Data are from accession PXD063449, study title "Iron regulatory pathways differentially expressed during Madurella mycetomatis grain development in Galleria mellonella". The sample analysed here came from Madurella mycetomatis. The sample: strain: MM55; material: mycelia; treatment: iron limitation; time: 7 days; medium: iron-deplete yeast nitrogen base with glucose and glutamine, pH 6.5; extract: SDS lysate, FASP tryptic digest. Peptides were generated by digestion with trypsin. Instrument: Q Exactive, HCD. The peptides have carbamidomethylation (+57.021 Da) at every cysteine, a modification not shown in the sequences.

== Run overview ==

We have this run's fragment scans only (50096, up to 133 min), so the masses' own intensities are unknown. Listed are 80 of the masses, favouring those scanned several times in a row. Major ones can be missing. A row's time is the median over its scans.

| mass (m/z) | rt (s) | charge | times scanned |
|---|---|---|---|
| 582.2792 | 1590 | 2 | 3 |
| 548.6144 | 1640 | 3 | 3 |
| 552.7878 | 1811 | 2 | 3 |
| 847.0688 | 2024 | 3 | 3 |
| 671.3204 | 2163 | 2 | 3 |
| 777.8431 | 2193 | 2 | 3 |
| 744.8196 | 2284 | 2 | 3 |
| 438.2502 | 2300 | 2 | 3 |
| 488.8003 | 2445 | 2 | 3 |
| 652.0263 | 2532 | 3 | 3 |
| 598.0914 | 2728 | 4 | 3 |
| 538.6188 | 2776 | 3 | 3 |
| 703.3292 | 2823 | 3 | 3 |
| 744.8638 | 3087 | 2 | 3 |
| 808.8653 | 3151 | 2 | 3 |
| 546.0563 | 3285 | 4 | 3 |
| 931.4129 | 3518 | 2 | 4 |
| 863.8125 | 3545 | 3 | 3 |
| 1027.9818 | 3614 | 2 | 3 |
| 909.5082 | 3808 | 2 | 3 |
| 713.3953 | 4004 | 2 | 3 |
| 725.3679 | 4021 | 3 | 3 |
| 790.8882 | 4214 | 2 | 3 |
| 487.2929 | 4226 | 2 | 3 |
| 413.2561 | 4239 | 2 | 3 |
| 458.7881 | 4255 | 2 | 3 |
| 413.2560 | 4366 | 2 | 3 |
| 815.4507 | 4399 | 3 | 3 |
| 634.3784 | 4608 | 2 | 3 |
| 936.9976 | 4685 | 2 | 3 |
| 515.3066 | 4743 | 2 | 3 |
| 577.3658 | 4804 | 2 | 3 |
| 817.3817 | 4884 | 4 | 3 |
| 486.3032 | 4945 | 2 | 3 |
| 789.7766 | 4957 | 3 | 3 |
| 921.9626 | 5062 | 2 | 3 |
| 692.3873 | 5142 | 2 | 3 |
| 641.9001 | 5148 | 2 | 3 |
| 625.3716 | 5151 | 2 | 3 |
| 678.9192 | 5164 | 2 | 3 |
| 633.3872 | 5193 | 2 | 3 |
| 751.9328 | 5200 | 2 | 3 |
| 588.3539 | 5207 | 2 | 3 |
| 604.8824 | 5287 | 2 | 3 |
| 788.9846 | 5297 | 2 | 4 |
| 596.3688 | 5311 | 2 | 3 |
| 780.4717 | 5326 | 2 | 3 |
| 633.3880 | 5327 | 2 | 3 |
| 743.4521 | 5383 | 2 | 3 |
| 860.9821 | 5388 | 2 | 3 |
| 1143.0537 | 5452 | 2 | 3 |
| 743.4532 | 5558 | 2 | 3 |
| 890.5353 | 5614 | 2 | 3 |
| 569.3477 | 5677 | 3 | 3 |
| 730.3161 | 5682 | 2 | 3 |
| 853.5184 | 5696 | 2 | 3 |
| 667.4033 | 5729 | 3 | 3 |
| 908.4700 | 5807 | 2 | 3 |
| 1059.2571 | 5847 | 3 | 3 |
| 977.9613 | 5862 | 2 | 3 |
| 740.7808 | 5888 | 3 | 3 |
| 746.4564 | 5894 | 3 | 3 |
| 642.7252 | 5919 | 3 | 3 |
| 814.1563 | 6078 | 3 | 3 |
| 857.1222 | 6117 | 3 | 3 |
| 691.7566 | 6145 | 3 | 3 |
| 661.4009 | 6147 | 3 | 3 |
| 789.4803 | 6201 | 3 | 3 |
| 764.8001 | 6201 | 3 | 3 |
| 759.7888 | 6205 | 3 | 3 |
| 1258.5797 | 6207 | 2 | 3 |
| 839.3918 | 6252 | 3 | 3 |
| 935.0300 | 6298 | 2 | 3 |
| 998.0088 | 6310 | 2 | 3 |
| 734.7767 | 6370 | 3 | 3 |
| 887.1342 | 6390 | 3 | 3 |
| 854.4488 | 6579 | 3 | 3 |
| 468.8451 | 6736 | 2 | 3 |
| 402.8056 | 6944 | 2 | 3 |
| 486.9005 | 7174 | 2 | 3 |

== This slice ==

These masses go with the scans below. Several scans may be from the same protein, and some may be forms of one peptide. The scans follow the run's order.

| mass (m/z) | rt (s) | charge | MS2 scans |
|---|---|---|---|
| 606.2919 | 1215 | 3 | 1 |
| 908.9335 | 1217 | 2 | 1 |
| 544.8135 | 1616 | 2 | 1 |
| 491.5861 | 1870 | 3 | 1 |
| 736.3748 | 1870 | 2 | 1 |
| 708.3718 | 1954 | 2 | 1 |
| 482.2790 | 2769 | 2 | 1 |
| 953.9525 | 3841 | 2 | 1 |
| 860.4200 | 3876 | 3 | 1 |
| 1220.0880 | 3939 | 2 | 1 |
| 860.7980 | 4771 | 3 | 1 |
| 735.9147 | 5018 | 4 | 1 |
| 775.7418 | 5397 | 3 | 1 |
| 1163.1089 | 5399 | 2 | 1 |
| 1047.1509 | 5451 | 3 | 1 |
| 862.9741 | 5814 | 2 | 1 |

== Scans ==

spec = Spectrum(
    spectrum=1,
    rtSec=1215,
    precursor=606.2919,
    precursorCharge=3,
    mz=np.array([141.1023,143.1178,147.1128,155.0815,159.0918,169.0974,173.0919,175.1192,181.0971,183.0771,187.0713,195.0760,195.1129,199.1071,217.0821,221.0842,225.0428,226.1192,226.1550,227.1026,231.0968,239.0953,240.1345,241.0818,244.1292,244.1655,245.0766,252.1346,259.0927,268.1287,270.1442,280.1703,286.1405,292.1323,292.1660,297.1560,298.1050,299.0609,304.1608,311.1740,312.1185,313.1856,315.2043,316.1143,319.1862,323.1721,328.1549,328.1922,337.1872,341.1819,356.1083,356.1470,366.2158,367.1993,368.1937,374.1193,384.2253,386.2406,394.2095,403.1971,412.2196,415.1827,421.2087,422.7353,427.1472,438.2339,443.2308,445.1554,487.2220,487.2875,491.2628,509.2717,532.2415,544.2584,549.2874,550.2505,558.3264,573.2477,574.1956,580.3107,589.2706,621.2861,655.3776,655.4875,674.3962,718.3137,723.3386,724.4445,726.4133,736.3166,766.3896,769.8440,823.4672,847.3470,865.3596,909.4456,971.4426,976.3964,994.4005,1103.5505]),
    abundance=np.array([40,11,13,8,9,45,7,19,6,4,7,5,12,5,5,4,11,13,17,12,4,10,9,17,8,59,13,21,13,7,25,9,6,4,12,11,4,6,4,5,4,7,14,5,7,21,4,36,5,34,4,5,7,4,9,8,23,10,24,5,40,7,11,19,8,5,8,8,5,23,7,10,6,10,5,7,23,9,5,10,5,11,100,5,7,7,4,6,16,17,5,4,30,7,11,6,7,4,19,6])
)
Suggested sequence: YKEEADEEPAPATAAPK 99%
From: leucine--tRNA ligase (MMYC01_202298, A0A175W8V1)
Assigned peaks:
  147.1128 y1
  244.1655 y2
  315.2043 y3
  386.2406 y4
  487.2875 y5
  558.3264 y6
  655.3776 y7
  328.1922 y7++
  726.4133 y8
  823.4672 y9
  292.1660 b2
  421.2087 b3
  550.2505 b4
  621.2861 b5
  736.3166 b6
  865.3596 b7
  994.4005 b8
  226.1550 y2-H2O
  319.1862 y7-H2O++
  403.1971 b3-H2O
  532.2415 b4-H2O
  847.3470 b7-H2O
  976.3964 b8-H2O
  226.1192 internal-ATA-H2O
  240.1345 internal-APA
  244.1292 internal-ATA
  252.1346 internal-PAT-H2O
  270.1442 internal-PAT
  298.1050 internal-EAD-H2O
  316.1143 internal-EAD
  337.1872 internal-PAPA
  341.1819 internal-APAT
  356.1083 internal-DEE-H2O
  356.1470 internal-EEP
  374.1193 internal-DEE
  412.2196 internal-PATAA
  438.2339 internal-PAPAT
  445.1554 internal-EEAD
  509.2717 internal-PAPATA

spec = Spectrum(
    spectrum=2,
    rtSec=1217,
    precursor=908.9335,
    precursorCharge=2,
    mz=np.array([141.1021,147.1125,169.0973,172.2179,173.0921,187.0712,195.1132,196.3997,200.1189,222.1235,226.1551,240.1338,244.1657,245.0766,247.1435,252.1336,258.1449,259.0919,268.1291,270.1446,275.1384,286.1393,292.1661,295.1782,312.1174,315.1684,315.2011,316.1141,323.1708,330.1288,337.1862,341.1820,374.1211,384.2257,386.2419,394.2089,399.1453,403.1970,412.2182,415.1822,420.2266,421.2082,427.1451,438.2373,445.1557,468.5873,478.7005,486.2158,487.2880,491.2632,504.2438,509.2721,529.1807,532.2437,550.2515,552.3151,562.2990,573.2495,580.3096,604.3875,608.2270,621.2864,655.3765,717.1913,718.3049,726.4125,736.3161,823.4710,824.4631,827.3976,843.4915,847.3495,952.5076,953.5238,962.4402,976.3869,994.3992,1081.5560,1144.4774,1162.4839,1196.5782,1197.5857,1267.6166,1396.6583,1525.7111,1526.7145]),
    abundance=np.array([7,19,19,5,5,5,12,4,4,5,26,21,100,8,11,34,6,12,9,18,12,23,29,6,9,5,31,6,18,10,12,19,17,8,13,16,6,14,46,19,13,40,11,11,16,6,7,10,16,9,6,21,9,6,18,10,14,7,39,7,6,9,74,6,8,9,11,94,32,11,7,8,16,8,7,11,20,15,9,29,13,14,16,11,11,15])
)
The same neutral mass as scan 1, in a different charge state and at about the same time. Recurring here: scan 1's y1, y2, y3, y4, y5, y7, y8 and y9.
Suggested sequence: YKEEADEEPAPATAAPK 99%
From: leucine--tRNA ligase (MMYC01_202298, A0A175W8V1)
Assigned peaks:
  147.1125 y1
  244.1657 y2
  315.2011 y3
  386.2419 y4
  487.2880 y5
  655.3765 y7
  726.4125 y8
  823.4710 y9
  952.5076 y10
  1081.5560 y11
  1196.5782 y12
  1267.6166 y13
  1396.6583 y14
  1525.7111 y15
  827.3976 y16++
  292.1661 b2
  421.2082 b3
  550.2515 b4
  621.2864 b5
  736.3161 b6
  994.3992 b8
  1162.4839 b10
  226.1551 y2-H2O
  275.1384 b2-NH3
  403.1970 b3-H2O
  532.2437 b4-H2O
  718.3049 b6-H2O
  847.3495 b7-H2O
  976.3869 b8-H2O
  1144.4774 b10-H2O
  141.1021 internal-PA-CO
  169.0973 internal-PA
  173.0921 internal-AT
  187.0712 internal-AD
  240.1338 internal-APA
  245.0766 internal-DE
  252.1336 internal-PAT-H2O
  258.1449 internal-KE
  259.0919 internal-EE
  270.1446 internal-PAT
  312.1174 internal-EEA-H2O
  315.1684 internal-ATAA
  316.1141 internal-EAD
  330.1288 internal-EEA
  337.1862 internal-PAPA
  341.1820 internal-APAT
  374.1211 internal-DEE
  412.2182 internal-PATAA
  438.2373 internal-PAPAT
  445.1557 internal-EEAD
  509.2721 internal-PAPATA
  1197.5857 y12 isotope
  1526.7145 y15 isotope

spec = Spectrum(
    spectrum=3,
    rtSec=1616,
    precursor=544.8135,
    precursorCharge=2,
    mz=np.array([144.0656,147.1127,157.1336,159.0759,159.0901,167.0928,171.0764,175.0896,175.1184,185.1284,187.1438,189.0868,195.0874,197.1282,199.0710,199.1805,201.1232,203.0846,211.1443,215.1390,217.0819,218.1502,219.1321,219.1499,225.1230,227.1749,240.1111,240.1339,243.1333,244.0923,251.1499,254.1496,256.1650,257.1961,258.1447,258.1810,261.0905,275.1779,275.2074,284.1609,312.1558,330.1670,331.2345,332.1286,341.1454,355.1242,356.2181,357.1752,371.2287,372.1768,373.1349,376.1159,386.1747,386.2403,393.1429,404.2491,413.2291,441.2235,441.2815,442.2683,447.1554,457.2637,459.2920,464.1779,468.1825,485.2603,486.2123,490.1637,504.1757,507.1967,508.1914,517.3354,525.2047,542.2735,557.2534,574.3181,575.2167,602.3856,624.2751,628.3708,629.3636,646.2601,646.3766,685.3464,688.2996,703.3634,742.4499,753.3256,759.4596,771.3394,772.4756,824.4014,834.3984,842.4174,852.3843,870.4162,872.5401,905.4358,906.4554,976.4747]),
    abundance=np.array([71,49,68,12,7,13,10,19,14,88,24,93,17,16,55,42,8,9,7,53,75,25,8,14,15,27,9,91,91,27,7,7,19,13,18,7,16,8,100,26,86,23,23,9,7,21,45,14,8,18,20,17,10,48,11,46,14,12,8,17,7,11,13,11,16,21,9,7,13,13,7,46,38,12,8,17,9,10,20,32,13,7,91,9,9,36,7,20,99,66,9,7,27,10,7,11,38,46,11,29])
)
Suggested sequence: DTLIEIEKK 99%
From: leucine--tRNA ligase (MMYC01_202298, A0A175W8V1)
Assigned peaks:
  147.1127 y1
  275.2074 y2
  404.2491 y3
  517.3354 y4
  646.3766 y5
  759.4596 y6
  872.5401 y7
  217.0819 b2
  330.1670 b3
  257.1961 y2-H2O
  258.1810 y2-NH3
  386.2403 y3-H2O
  628.3708 y5-H2O
  371.2287 y6-H2O++
  199.0710 b2-H2O
  312.1558 b3-H2O
  189.0868 a2
  356.2181 internal-LIE
  372.1768 internal-EIE
  457.2637 internal-TLIE
  485.2603 internal-IEIE

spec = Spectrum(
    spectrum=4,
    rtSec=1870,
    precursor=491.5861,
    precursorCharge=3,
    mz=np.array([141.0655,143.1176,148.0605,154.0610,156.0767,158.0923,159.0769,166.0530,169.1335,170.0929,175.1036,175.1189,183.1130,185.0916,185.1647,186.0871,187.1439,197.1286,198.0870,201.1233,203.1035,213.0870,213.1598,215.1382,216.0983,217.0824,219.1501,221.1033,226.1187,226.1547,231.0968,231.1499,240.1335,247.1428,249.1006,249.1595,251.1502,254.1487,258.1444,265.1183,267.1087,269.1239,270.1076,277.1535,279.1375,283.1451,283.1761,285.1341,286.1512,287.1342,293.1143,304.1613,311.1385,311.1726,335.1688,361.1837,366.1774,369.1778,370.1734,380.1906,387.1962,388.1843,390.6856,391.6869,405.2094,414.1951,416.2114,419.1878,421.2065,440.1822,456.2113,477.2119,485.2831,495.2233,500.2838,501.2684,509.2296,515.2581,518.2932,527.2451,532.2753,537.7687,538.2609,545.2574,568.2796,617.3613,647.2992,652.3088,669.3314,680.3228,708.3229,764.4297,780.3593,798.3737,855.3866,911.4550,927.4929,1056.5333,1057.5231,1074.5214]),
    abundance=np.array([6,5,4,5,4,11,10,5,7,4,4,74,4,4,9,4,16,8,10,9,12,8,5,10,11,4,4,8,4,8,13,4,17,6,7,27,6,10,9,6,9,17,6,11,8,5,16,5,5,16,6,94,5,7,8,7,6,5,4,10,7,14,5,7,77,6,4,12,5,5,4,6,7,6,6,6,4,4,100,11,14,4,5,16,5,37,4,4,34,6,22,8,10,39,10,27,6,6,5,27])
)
Suggested sequence: ASEKEYFVITER isolated at M+1 99%
From: leucine--tRNA ligase (MMYC01_202298, A0A175W8V1)
Assigned peaks:
  175.1189 y1
  304.1613 y2
  405.2094 y3
  518.2932 y4
  617.3613 y5
  764.4297 y6
  927.4929 y7
  1056.5333 y8
  159.0769 b2
  416.2114 b4
  545.2574 b5
  708.3229 b6
  855.3866 b7
  158.0923 y1-NH3
  286.1512 y2-H2O
  287.1342 y2-NH3
  387.1962 y3-H2O
  388.1843 y3-NH3
  500.2838 y4-H2O
  501.2684 y4-NH3
  141.0655 b2-H2O
  270.1076 b3-H2O
  527.2451 b5-H2O
  419.1878 b7-H2O++
  680.3228 a6
  185.1647 internal-VI-CO
  187.1439 internal-IT-CO
  197.1286 internal-IT-H2O
  203.1035 internal-TE-CO
  213.0870 internal-TE-H2O
  213.1598 internal-VI
  215.1382 internal-IT
  217.0824 internal-SE
  219.1501 internal-FV-CO
  231.0968 internal-TE
  240.1335 internal-EK-H2O
  247.1428 internal-FV
  258.1444 internal-EK
  265.1183 internal-EY-CO
  283.1451 internal-YF-CO
  293.1143 internal-EY
  311.1385 internal-YF
  421.2065 internal-KEY
  440.1822 internal-EYF
  568.2796 internal-KEYF

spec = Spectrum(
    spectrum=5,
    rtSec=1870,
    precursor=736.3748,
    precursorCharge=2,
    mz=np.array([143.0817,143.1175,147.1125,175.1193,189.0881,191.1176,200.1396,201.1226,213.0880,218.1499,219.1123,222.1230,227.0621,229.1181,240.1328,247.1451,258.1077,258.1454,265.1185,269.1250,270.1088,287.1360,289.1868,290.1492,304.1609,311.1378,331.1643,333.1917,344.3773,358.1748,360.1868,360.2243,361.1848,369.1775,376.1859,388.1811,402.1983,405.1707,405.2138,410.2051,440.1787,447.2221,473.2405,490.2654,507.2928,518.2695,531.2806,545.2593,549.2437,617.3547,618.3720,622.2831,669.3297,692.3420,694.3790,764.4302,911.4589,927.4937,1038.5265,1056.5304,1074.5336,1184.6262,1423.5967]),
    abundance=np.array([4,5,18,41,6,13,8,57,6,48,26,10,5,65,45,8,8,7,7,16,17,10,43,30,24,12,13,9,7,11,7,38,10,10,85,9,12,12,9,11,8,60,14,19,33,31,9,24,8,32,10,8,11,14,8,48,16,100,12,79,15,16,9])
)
Suggested sequence: ASEKEYFVITER 99%
From: leucine--tRNA ligase (MMYC01_202298, A0A175W8V1)
Assigned peaks:
  175.1193 y1
  304.1609 y2
  405.2138 y3
  617.3547 y5
  764.4302 y6
  927.4937 y7
  1056.5304 y8
  1184.6262 y9
  545.2593 b5
  287.1360 y2-NH3
  388.1811 y3-NH3
  1038.5265 y8-H2O
  692.3420 y11-NH3++
  270.1088 b3-H2O
  410.2051 internal-YFV
  440.1787 internal-EYF

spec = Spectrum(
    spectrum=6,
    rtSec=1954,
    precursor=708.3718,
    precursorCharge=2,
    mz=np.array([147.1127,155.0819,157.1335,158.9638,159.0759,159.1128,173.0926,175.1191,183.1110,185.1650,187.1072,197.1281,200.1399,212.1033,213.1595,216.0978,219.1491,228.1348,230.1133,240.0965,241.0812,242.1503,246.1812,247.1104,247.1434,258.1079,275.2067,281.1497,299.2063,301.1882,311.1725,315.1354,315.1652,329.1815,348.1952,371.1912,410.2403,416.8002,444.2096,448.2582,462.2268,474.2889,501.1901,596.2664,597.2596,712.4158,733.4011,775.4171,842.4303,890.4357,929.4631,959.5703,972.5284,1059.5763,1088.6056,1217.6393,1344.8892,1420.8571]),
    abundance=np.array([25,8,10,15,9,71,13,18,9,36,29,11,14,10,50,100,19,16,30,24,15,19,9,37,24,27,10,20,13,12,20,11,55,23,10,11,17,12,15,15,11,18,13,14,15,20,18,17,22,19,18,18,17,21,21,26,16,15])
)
Suggested sequence: SVQELQQEDLVK 75%
From: PAN2-PAN3 deadenylation complex subunit PAN3 (PAN3, A0A175W1A4), if the peptide is right
Assigned peaks:
  147.1127 y1
  246.1812 y2
  474.2889 y4
  972.5284 y8
  187.1072 b2
  315.1652 b3
  444.2096 b4
  842.4303 y7-NH3
  159.1128 a2
  371.1912 internal-QEL
  501.1901 internal-QQED

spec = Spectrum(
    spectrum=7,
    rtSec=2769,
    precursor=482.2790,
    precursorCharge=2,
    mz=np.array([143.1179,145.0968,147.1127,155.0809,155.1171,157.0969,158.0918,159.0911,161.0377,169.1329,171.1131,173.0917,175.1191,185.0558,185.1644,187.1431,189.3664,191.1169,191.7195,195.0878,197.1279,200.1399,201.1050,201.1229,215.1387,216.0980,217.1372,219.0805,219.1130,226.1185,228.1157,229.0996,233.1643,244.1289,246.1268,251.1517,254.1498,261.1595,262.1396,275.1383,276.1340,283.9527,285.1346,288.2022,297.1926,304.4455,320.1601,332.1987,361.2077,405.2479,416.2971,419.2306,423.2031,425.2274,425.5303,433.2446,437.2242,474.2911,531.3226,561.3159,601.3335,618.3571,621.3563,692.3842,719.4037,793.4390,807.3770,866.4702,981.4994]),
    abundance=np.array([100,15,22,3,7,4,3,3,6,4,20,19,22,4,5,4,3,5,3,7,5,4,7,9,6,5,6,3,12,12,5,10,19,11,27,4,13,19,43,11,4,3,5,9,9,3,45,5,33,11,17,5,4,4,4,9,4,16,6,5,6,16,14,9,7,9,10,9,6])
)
Suggested sequence: GITAFIVDK 99%
From: Short/branched chain specific acyl-CoA dehydrogenase, mitochondrial (MMYC01_203943, A0A175WAP7)
Assigned peaks:
  147.1127 y1
  262.1396 y2
  361.2077 y3
  474.2911 y4
  621.3563 y5
  793.4390 y7
  171.1131 b2
  244.1289 y2-H2O
  254.1498 b3-H2O
  143.1179 a2
  320.1601 internal-TAF
  332.1987 internal-AFI
  433.2446 internal-ITAF

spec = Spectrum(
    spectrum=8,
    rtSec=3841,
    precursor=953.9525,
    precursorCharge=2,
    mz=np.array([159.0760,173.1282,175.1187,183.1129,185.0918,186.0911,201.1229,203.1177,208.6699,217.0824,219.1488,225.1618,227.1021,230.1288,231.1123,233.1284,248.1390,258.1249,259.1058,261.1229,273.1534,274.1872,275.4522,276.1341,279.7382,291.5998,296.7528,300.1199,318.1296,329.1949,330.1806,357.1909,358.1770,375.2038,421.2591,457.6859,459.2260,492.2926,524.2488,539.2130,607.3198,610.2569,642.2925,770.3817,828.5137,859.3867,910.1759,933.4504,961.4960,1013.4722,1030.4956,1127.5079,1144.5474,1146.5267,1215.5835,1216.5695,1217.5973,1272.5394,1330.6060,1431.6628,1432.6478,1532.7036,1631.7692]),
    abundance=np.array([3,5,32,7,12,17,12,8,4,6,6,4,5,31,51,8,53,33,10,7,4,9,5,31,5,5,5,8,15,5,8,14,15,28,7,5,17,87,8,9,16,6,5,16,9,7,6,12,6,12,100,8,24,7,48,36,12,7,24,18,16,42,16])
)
Suggested sequence: QFVTTDANPYYDAFVR 99%
From: leucine--tRNA ligase (MMYC01_202298, A0A175W8V1)
Assigned peaks:
  175.1187 y1
  274.1872 y2
  421.2591 y3
  492.2926 y4
  607.3198 y5
  770.3817 y6
  933.4504 y7
  1030.4956 y8
  1144.5474 y9
  1215.5835 y10
  1330.6060 y11
  1431.6628 y12
  1532.7036 y13
  1631.7692 y14
  276.1341 b2
  375.2038 b3
  1013.4722 y8-NH3
  1127.5079 y9-NH3
  258.1249 b2-H2O
  259.1058 b2-NH3
  357.1909 b3-H2O
  358.1770 b3-NH3
  459.2260 b4-NH3
  859.3867 b8-H2O
  248.1390 a2
  173.1282 internal-VT-CO
  183.1129 internal-VT-H2O
  201.1229 internal-VT
  217.0824 internal-TD
  233.1284 internal-PY-CO
  261.1229 internal-PY
  300.1199 internal-TTD-H2O
  318.1296 internal-TTD
  539.2130 internal-PYYD

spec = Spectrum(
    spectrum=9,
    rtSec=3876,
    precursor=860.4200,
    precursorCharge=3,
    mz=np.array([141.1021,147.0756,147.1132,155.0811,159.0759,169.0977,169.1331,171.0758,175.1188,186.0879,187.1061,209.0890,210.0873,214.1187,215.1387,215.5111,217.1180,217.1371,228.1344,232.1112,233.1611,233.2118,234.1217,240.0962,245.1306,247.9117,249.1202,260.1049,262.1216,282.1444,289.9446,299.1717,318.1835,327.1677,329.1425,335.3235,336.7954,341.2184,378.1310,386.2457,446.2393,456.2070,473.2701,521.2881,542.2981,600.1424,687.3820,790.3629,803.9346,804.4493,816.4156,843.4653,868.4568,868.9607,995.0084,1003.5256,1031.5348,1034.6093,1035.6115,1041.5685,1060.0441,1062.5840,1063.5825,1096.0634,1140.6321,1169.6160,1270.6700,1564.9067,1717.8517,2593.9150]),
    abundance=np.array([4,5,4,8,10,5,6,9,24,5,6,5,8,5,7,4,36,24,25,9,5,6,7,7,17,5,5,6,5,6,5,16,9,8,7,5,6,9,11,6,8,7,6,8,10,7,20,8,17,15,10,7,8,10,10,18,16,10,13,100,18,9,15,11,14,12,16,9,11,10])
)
Suggested sequence: ASSTCVLNFDDVEVPKENLLGDR isolated at M+1 90%
From: Short/branched chain specific acyl-CoA dehydrogenase, mitochondrial (MMYC01_203943, A0A175WAP7)
Assigned peaks:
  175.1188 y1
  687.3820 y6
  816.4156 y7
  1041.5685 y9
  521.2881 y9++
  1140.6321 y10
  159.0759 b2
  329.1425 b4-H2O
  341.2184 internal-NLL
  378.1310 internal-FDD

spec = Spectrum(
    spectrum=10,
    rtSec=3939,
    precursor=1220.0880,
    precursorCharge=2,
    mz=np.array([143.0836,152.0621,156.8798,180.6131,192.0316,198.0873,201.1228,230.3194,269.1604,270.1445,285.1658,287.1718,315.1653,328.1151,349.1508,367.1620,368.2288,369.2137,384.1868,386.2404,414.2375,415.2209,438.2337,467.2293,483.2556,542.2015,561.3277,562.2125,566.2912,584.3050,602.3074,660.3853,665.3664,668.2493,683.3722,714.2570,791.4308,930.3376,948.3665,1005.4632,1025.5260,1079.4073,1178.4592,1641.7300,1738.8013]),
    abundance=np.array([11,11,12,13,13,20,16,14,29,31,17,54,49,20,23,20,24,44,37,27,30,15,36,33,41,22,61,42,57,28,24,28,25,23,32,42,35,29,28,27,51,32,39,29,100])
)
Suggested sequence: GTGVVTSVPSDSPDDYAMVTELAK 90%
From: leucine--tRNA ligase (MMYC01_202298, A0A175W8V1)
Assigned peaks:
  561.3277 y5
  660.3853 y6
  791.4308 y7
  1025.5260 y9
  1641.7300 y15
  1738.8013 y16
  315.1653 b4
  414.2375 b5
  602.3074 b7
  201.1228 y2-NH3
  198.0873 b3-H2O
  584.3050 b7-H2O
  683.3722 b8-H2O
  287.1718 a4
  386.2404 a5
  328.1151 internal-PDD
  415.2209 internal-TELA
  562.2125 internal-PDDYA

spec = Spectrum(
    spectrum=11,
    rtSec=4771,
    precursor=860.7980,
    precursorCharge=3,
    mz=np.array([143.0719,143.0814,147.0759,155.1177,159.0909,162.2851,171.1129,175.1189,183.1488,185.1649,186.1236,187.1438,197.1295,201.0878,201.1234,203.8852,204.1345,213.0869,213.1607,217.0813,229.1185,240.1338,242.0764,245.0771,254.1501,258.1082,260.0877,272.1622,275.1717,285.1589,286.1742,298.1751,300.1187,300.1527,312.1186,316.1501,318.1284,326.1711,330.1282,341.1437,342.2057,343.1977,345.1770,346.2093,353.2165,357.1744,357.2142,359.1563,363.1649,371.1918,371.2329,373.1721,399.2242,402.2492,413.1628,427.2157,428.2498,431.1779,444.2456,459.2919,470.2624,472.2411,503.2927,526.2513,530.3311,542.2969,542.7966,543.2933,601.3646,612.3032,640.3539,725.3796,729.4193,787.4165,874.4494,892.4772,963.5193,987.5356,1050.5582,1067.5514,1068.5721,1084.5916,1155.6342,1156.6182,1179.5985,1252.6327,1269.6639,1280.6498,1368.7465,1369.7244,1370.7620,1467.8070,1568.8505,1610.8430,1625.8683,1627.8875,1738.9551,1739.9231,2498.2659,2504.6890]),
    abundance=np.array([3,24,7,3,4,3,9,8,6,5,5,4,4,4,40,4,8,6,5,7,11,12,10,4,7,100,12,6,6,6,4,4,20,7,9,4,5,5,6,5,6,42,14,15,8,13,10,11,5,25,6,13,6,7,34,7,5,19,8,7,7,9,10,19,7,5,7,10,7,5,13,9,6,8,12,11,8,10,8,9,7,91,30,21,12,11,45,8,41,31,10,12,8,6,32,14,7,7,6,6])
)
Suggested sequence: AADIVGSDIIGTVVNAPLSFHTQVR 99%
From: leucine--tRNA ligase (MMYC01_202298, A0A175W8V1)
Assigned peaks:
  175.1189 y1
  402.2492 y3
  503.2927 y4
  640.3539 y5
  787.4165 y6
  874.4494 y7
  987.5356 y8
  1084.5916 y9
  542.7966 y9++
  1155.6342 y10
  1269.6639 y11
  1368.7465 y12
  1467.8070 y13
  1568.8505 y14
  1625.8683 y15
  1738.9551 y16
  143.0814 b2
  258.1082 b3
  371.1918 b4
  470.2624 b5
  1067.5514 y9-NH3
  1252.6327 y11-NH3
  343.1977 a4
  171.1129 internal-IG
  185.1649 internal-IV-CO
  201.1234 internal-TV
  213.1607 internal-IV
  229.1185 internal-DI
  242.0764 internal-GSD-H2O
  254.1501 internal-IGT-H2O
  260.0877 internal-GSD
  272.1622 internal-IGT
  298.1751 internal-PLS
  300.1527 internal-ADI
  316.1501 internal-SDI
  357.2142 internal-IVGS
  359.1563 internal-VGSD
  373.1721 internal-GSDI
  399.2242 internal-ADIV

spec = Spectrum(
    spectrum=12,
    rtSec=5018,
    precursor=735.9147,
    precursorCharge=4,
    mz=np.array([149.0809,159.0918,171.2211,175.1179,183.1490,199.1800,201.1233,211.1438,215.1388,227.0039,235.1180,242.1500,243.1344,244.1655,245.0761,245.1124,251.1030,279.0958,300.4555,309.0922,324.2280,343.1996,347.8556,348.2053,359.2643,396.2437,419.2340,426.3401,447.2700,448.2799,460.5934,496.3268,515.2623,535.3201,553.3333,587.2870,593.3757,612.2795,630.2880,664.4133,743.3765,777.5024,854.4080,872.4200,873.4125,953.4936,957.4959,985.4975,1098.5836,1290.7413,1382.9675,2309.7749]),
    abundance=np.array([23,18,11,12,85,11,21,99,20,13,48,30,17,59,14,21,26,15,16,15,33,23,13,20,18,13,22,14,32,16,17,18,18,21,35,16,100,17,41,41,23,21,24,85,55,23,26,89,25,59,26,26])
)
Suggested sequence: KEWADLEIIPIIQTPTSDLLAPHLVK 90%
From: leucine--tRNA ligase (MMYC01_202298, A0A175W8V1)
Assigned peaks:
  359.2643 y3
  496.3268 y4
  593.3757 y5
  664.4133 y6
  777.5024 y7
  1290.7413 y12
  515.2623 b4
  630.2880 b5
  743.3765 b6
  872.4200 b7
  985.4975 b8
  1098.5836 b9
  612.2795 b5-H2O
  854.4080 b7-H2O
  324.2280 internal-IIP
  343.1996 internal-IQT
  348.2053 internal-PHL
  447.2700 internal-PHLV
  553.3333 internal-PIIQT
  159.0918 imm W

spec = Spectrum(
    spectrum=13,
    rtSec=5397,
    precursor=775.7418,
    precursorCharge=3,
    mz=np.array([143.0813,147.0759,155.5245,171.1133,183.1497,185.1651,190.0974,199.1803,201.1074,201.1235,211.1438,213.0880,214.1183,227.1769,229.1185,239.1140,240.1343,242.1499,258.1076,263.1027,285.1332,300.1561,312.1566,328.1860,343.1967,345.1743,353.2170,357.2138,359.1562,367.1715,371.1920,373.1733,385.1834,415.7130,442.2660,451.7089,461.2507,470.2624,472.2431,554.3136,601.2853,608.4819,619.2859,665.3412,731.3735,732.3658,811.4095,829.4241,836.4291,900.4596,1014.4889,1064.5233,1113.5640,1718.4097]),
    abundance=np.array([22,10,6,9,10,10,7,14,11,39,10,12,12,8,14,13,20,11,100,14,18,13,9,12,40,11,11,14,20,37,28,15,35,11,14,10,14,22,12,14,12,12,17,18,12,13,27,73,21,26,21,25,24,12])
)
Compared with scan 11, the neutral mass is about 255.17 Da lighter. Shared peaks include that scan's b2, b3, b4 and b5. Moved by the same mass: that scan's y3 to 147.0759 (y1 here), y5 to 385.1834 (y3 here), y7 to 619.2859 (y5 here), y8 to 732.3658 (y6 here), y9 to 829.4241 (y7 here).
Suggested sequence: AADIVGSDIIGTVVNAPLSFHTQ 99%
From: leucine--tRNA ligase (MMYC01_202298, A0A175W8V1)
Assigned peaks:
  147.0759 y1
  385.1834 y3
  619.2859 y5
  732.3658 y6
  829.4241 y7
  900.4596 y8
  1014.4889 y9
  143.0813 b2
  258.1076 b3
  371.1920 b4
  470.2624 b5
  1113.5640 b12
  367.1715 y3-H2O
  811.4095 y7-H2O
  343.1967 a4
  442.2660 a5
  171.1133 internal-IG
  183.1497 internal-PL-CO
  199.1803 internal-II-CO
  201.1235 internal-TV
  211.1438 internal-PL
  214.1183 internal-VN
  227.1769 internal-II
  229.1185 internal-DI
  239.1140 internal-HT
  285.1332 internal-FH
  300.1561 internal-ADI
  328.1860 internal-DIV
  357.2138 internal-IVGS
  359.1562 internal-VGSD
  373.1733 internal-GSDI

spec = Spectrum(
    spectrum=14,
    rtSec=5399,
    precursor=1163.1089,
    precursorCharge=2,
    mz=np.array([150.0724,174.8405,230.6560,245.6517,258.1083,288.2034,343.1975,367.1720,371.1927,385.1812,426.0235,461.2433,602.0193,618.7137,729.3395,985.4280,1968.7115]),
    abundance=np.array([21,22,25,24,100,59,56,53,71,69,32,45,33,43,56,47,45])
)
The same neutral mass as scan 13, at another charge and at about the same time. Recurring here: that scan's b3, b4 and y3.
Suggested sequence: AADIVGSDIIGTVVNAPLSFHTQ 60%
From: leucine--tRNA ligase (MMYC01_202298, A0A175W8V1), if the peptide is right
Assigned peaks:
  385.1812 y3
  258.1083 b3
  371.1927 b4
  729.3395 b8
  367.1720 y3-H2O
  343.1975 a4

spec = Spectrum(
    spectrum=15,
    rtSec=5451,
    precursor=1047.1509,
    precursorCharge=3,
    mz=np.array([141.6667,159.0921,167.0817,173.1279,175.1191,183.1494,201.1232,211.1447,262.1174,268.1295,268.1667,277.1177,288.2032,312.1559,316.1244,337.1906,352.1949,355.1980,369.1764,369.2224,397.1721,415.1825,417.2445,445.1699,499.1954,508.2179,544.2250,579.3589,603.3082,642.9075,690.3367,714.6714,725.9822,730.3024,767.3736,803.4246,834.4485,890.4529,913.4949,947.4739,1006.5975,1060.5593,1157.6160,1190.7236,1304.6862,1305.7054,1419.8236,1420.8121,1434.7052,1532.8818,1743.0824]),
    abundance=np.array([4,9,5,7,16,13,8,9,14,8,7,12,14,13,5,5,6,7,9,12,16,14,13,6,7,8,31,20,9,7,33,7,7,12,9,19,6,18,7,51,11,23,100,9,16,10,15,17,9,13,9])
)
Suggested sequence: WEEEGVFEVDAPSTEEFPLGSISADELR isolated at M+1 99%
From: leucine--tRNA ligase (MMYC01_202298, A0A175W8V1)
Assigned peaks:
  175.1191 y1
  288.2032 y2
  417.2445 y3
  603.3082 y5
  690.3367 y6
  803.4246 y7
  890.4529 y8
  947.4739 y9
  1060.5593 y10
  1157.6160 y11
  1304.6862 y12
  316.1244 b2
  445.1699 b3
  730.3024 b6
  173.1279 internal-SI-CO
  183.1494 internal-PL-CO
  201.1232 internal-SI
  211.1447 internal-PL
  268.1667 internal-PLG
  277.1177 internal-FE
  355.1980 internal-PLGS
  415.1825 internal-EEGV
  544.2250 internal-PSTEE
  159.0921 imm W

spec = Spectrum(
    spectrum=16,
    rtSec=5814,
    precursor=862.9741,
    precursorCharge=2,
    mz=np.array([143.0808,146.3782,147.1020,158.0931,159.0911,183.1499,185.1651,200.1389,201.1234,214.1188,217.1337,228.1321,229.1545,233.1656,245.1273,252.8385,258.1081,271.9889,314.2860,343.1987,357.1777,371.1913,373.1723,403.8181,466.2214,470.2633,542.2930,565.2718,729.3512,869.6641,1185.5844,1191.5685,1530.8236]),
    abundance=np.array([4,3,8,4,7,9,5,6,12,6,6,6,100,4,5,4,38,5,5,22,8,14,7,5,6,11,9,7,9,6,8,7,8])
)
Compared with scan 13, the neutral mass is about 600.27 Da lighter. Shared peaks include scan 13's b2, b3, b4 and b5. Shifted by that mass: scan 13's y7 to 229.1545 (y2 here).
Suggested sequence: AADIVGSDIIGTVVNAPL 85%
From: leucine--tRNA ligase (MMYC01_202298, A0A175W8V1)
Assigned peaks:
  229.1545 y2
  143.0808 b2
  258.1081 b3
  371.1913 b4
  470.2633 b5
  729.3512 b8
  343.1987 a4
  201.1234 internal-TV
  214.1188 internal-VN
  373.1723 internal-GSDI

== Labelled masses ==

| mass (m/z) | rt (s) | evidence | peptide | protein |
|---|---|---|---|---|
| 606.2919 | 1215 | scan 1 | YKEEADEEPAPATAAPK | leucine--tRNA ligase (A0A175W8V1) |
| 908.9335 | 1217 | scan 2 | YKEEADEEPAPATAAPK | leucine--tRNA ligase (A0A175W8V1) |
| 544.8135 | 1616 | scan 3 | DTLIEIEKK | leucine--tRNA ligase (A0A175W8V1) |
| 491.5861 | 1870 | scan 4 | ASEKEYFVITER isolated at M+1 | leucine--tRNA ligase (A0A175W8V1) |
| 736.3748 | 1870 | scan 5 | ASEKEYFVITER | leucine--tRNA ligase (A0A175W8V1) |
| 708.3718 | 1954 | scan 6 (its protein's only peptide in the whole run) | SVQELQQEDLVK (uncertain) | PAN3, if the peptide is right (rests on one peptide) |
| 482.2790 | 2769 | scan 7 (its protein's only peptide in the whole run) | GITAFIVDK | Short/branched chain specific acyl-CoA dehydrogenase, mitochondrial (A0A175WAP7) (rests on one peptide) |
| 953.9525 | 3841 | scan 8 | QFVTTDANPYYDAFVR | leucine--tRNA ligase (A0A175W8V1) |
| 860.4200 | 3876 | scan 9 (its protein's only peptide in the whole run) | ASSTCVLNFDDVEVPKENLLGDR isolated at M+1 | Short/branched chain specific acyl-CoA dehydrogenase, mitochondrial (A0A175WAP7) (rests on one peptide) |
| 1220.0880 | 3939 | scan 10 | GTGVVTSVPSDSPDDYAMVTELAK | leucine--tRNA ligase (A0A175W8V1) |
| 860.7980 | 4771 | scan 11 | AADIVGSDIIGTVVNAPLSFHTQVR | leucine--tRNA ligase (A0A175W8V1) |
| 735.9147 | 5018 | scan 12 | KEWADLEIIPIIQTPTSDLLAPHLVK | leucine--tRNA ligase (A0A175W8V1) |
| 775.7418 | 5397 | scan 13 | AADIVGSDIIGTVVNAPLSFHTQ | leucine--tRNA ligase (A0A175W8V1) |
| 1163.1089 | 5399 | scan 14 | AADIVGSDIIGTVVNAPLSFHTQ (uncertain) | leucine--tRNA ligase (A0A175W8V1), if the peptide is right |
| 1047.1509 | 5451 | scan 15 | WEEEGVFEVDAPSTEEFPLGSISADELR isolated at M+1 | leucine--tRNA ligase (A0A175W8V1) |
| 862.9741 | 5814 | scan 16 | AADIVGSDIIGTVVNAPL | leucine--tRNA ligase (A0A175W8V1) |

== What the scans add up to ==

- Scans 1, 2, 3, 4, 5, 8, 10, 11, 12, 13, 15 and 16: 10 peptides of leucine--tRNA ligase (MMYC01_202298, A0A175W8V1). These scans cover residues 28-36, 41-68, 146-162, 235-250, 354-365, 385-409, 421-444 and 453-478 of its 1119 residues. Scan 14 may belong here too.
- Scans 7 and 9: 2 peptides of Short/branched chain specific acyl-CoA dehydrogenase, mitochondrial (MMYC01_203943, A0A175WAP7). These scans cover residues 237-245 and 263-285 of its 427 residues.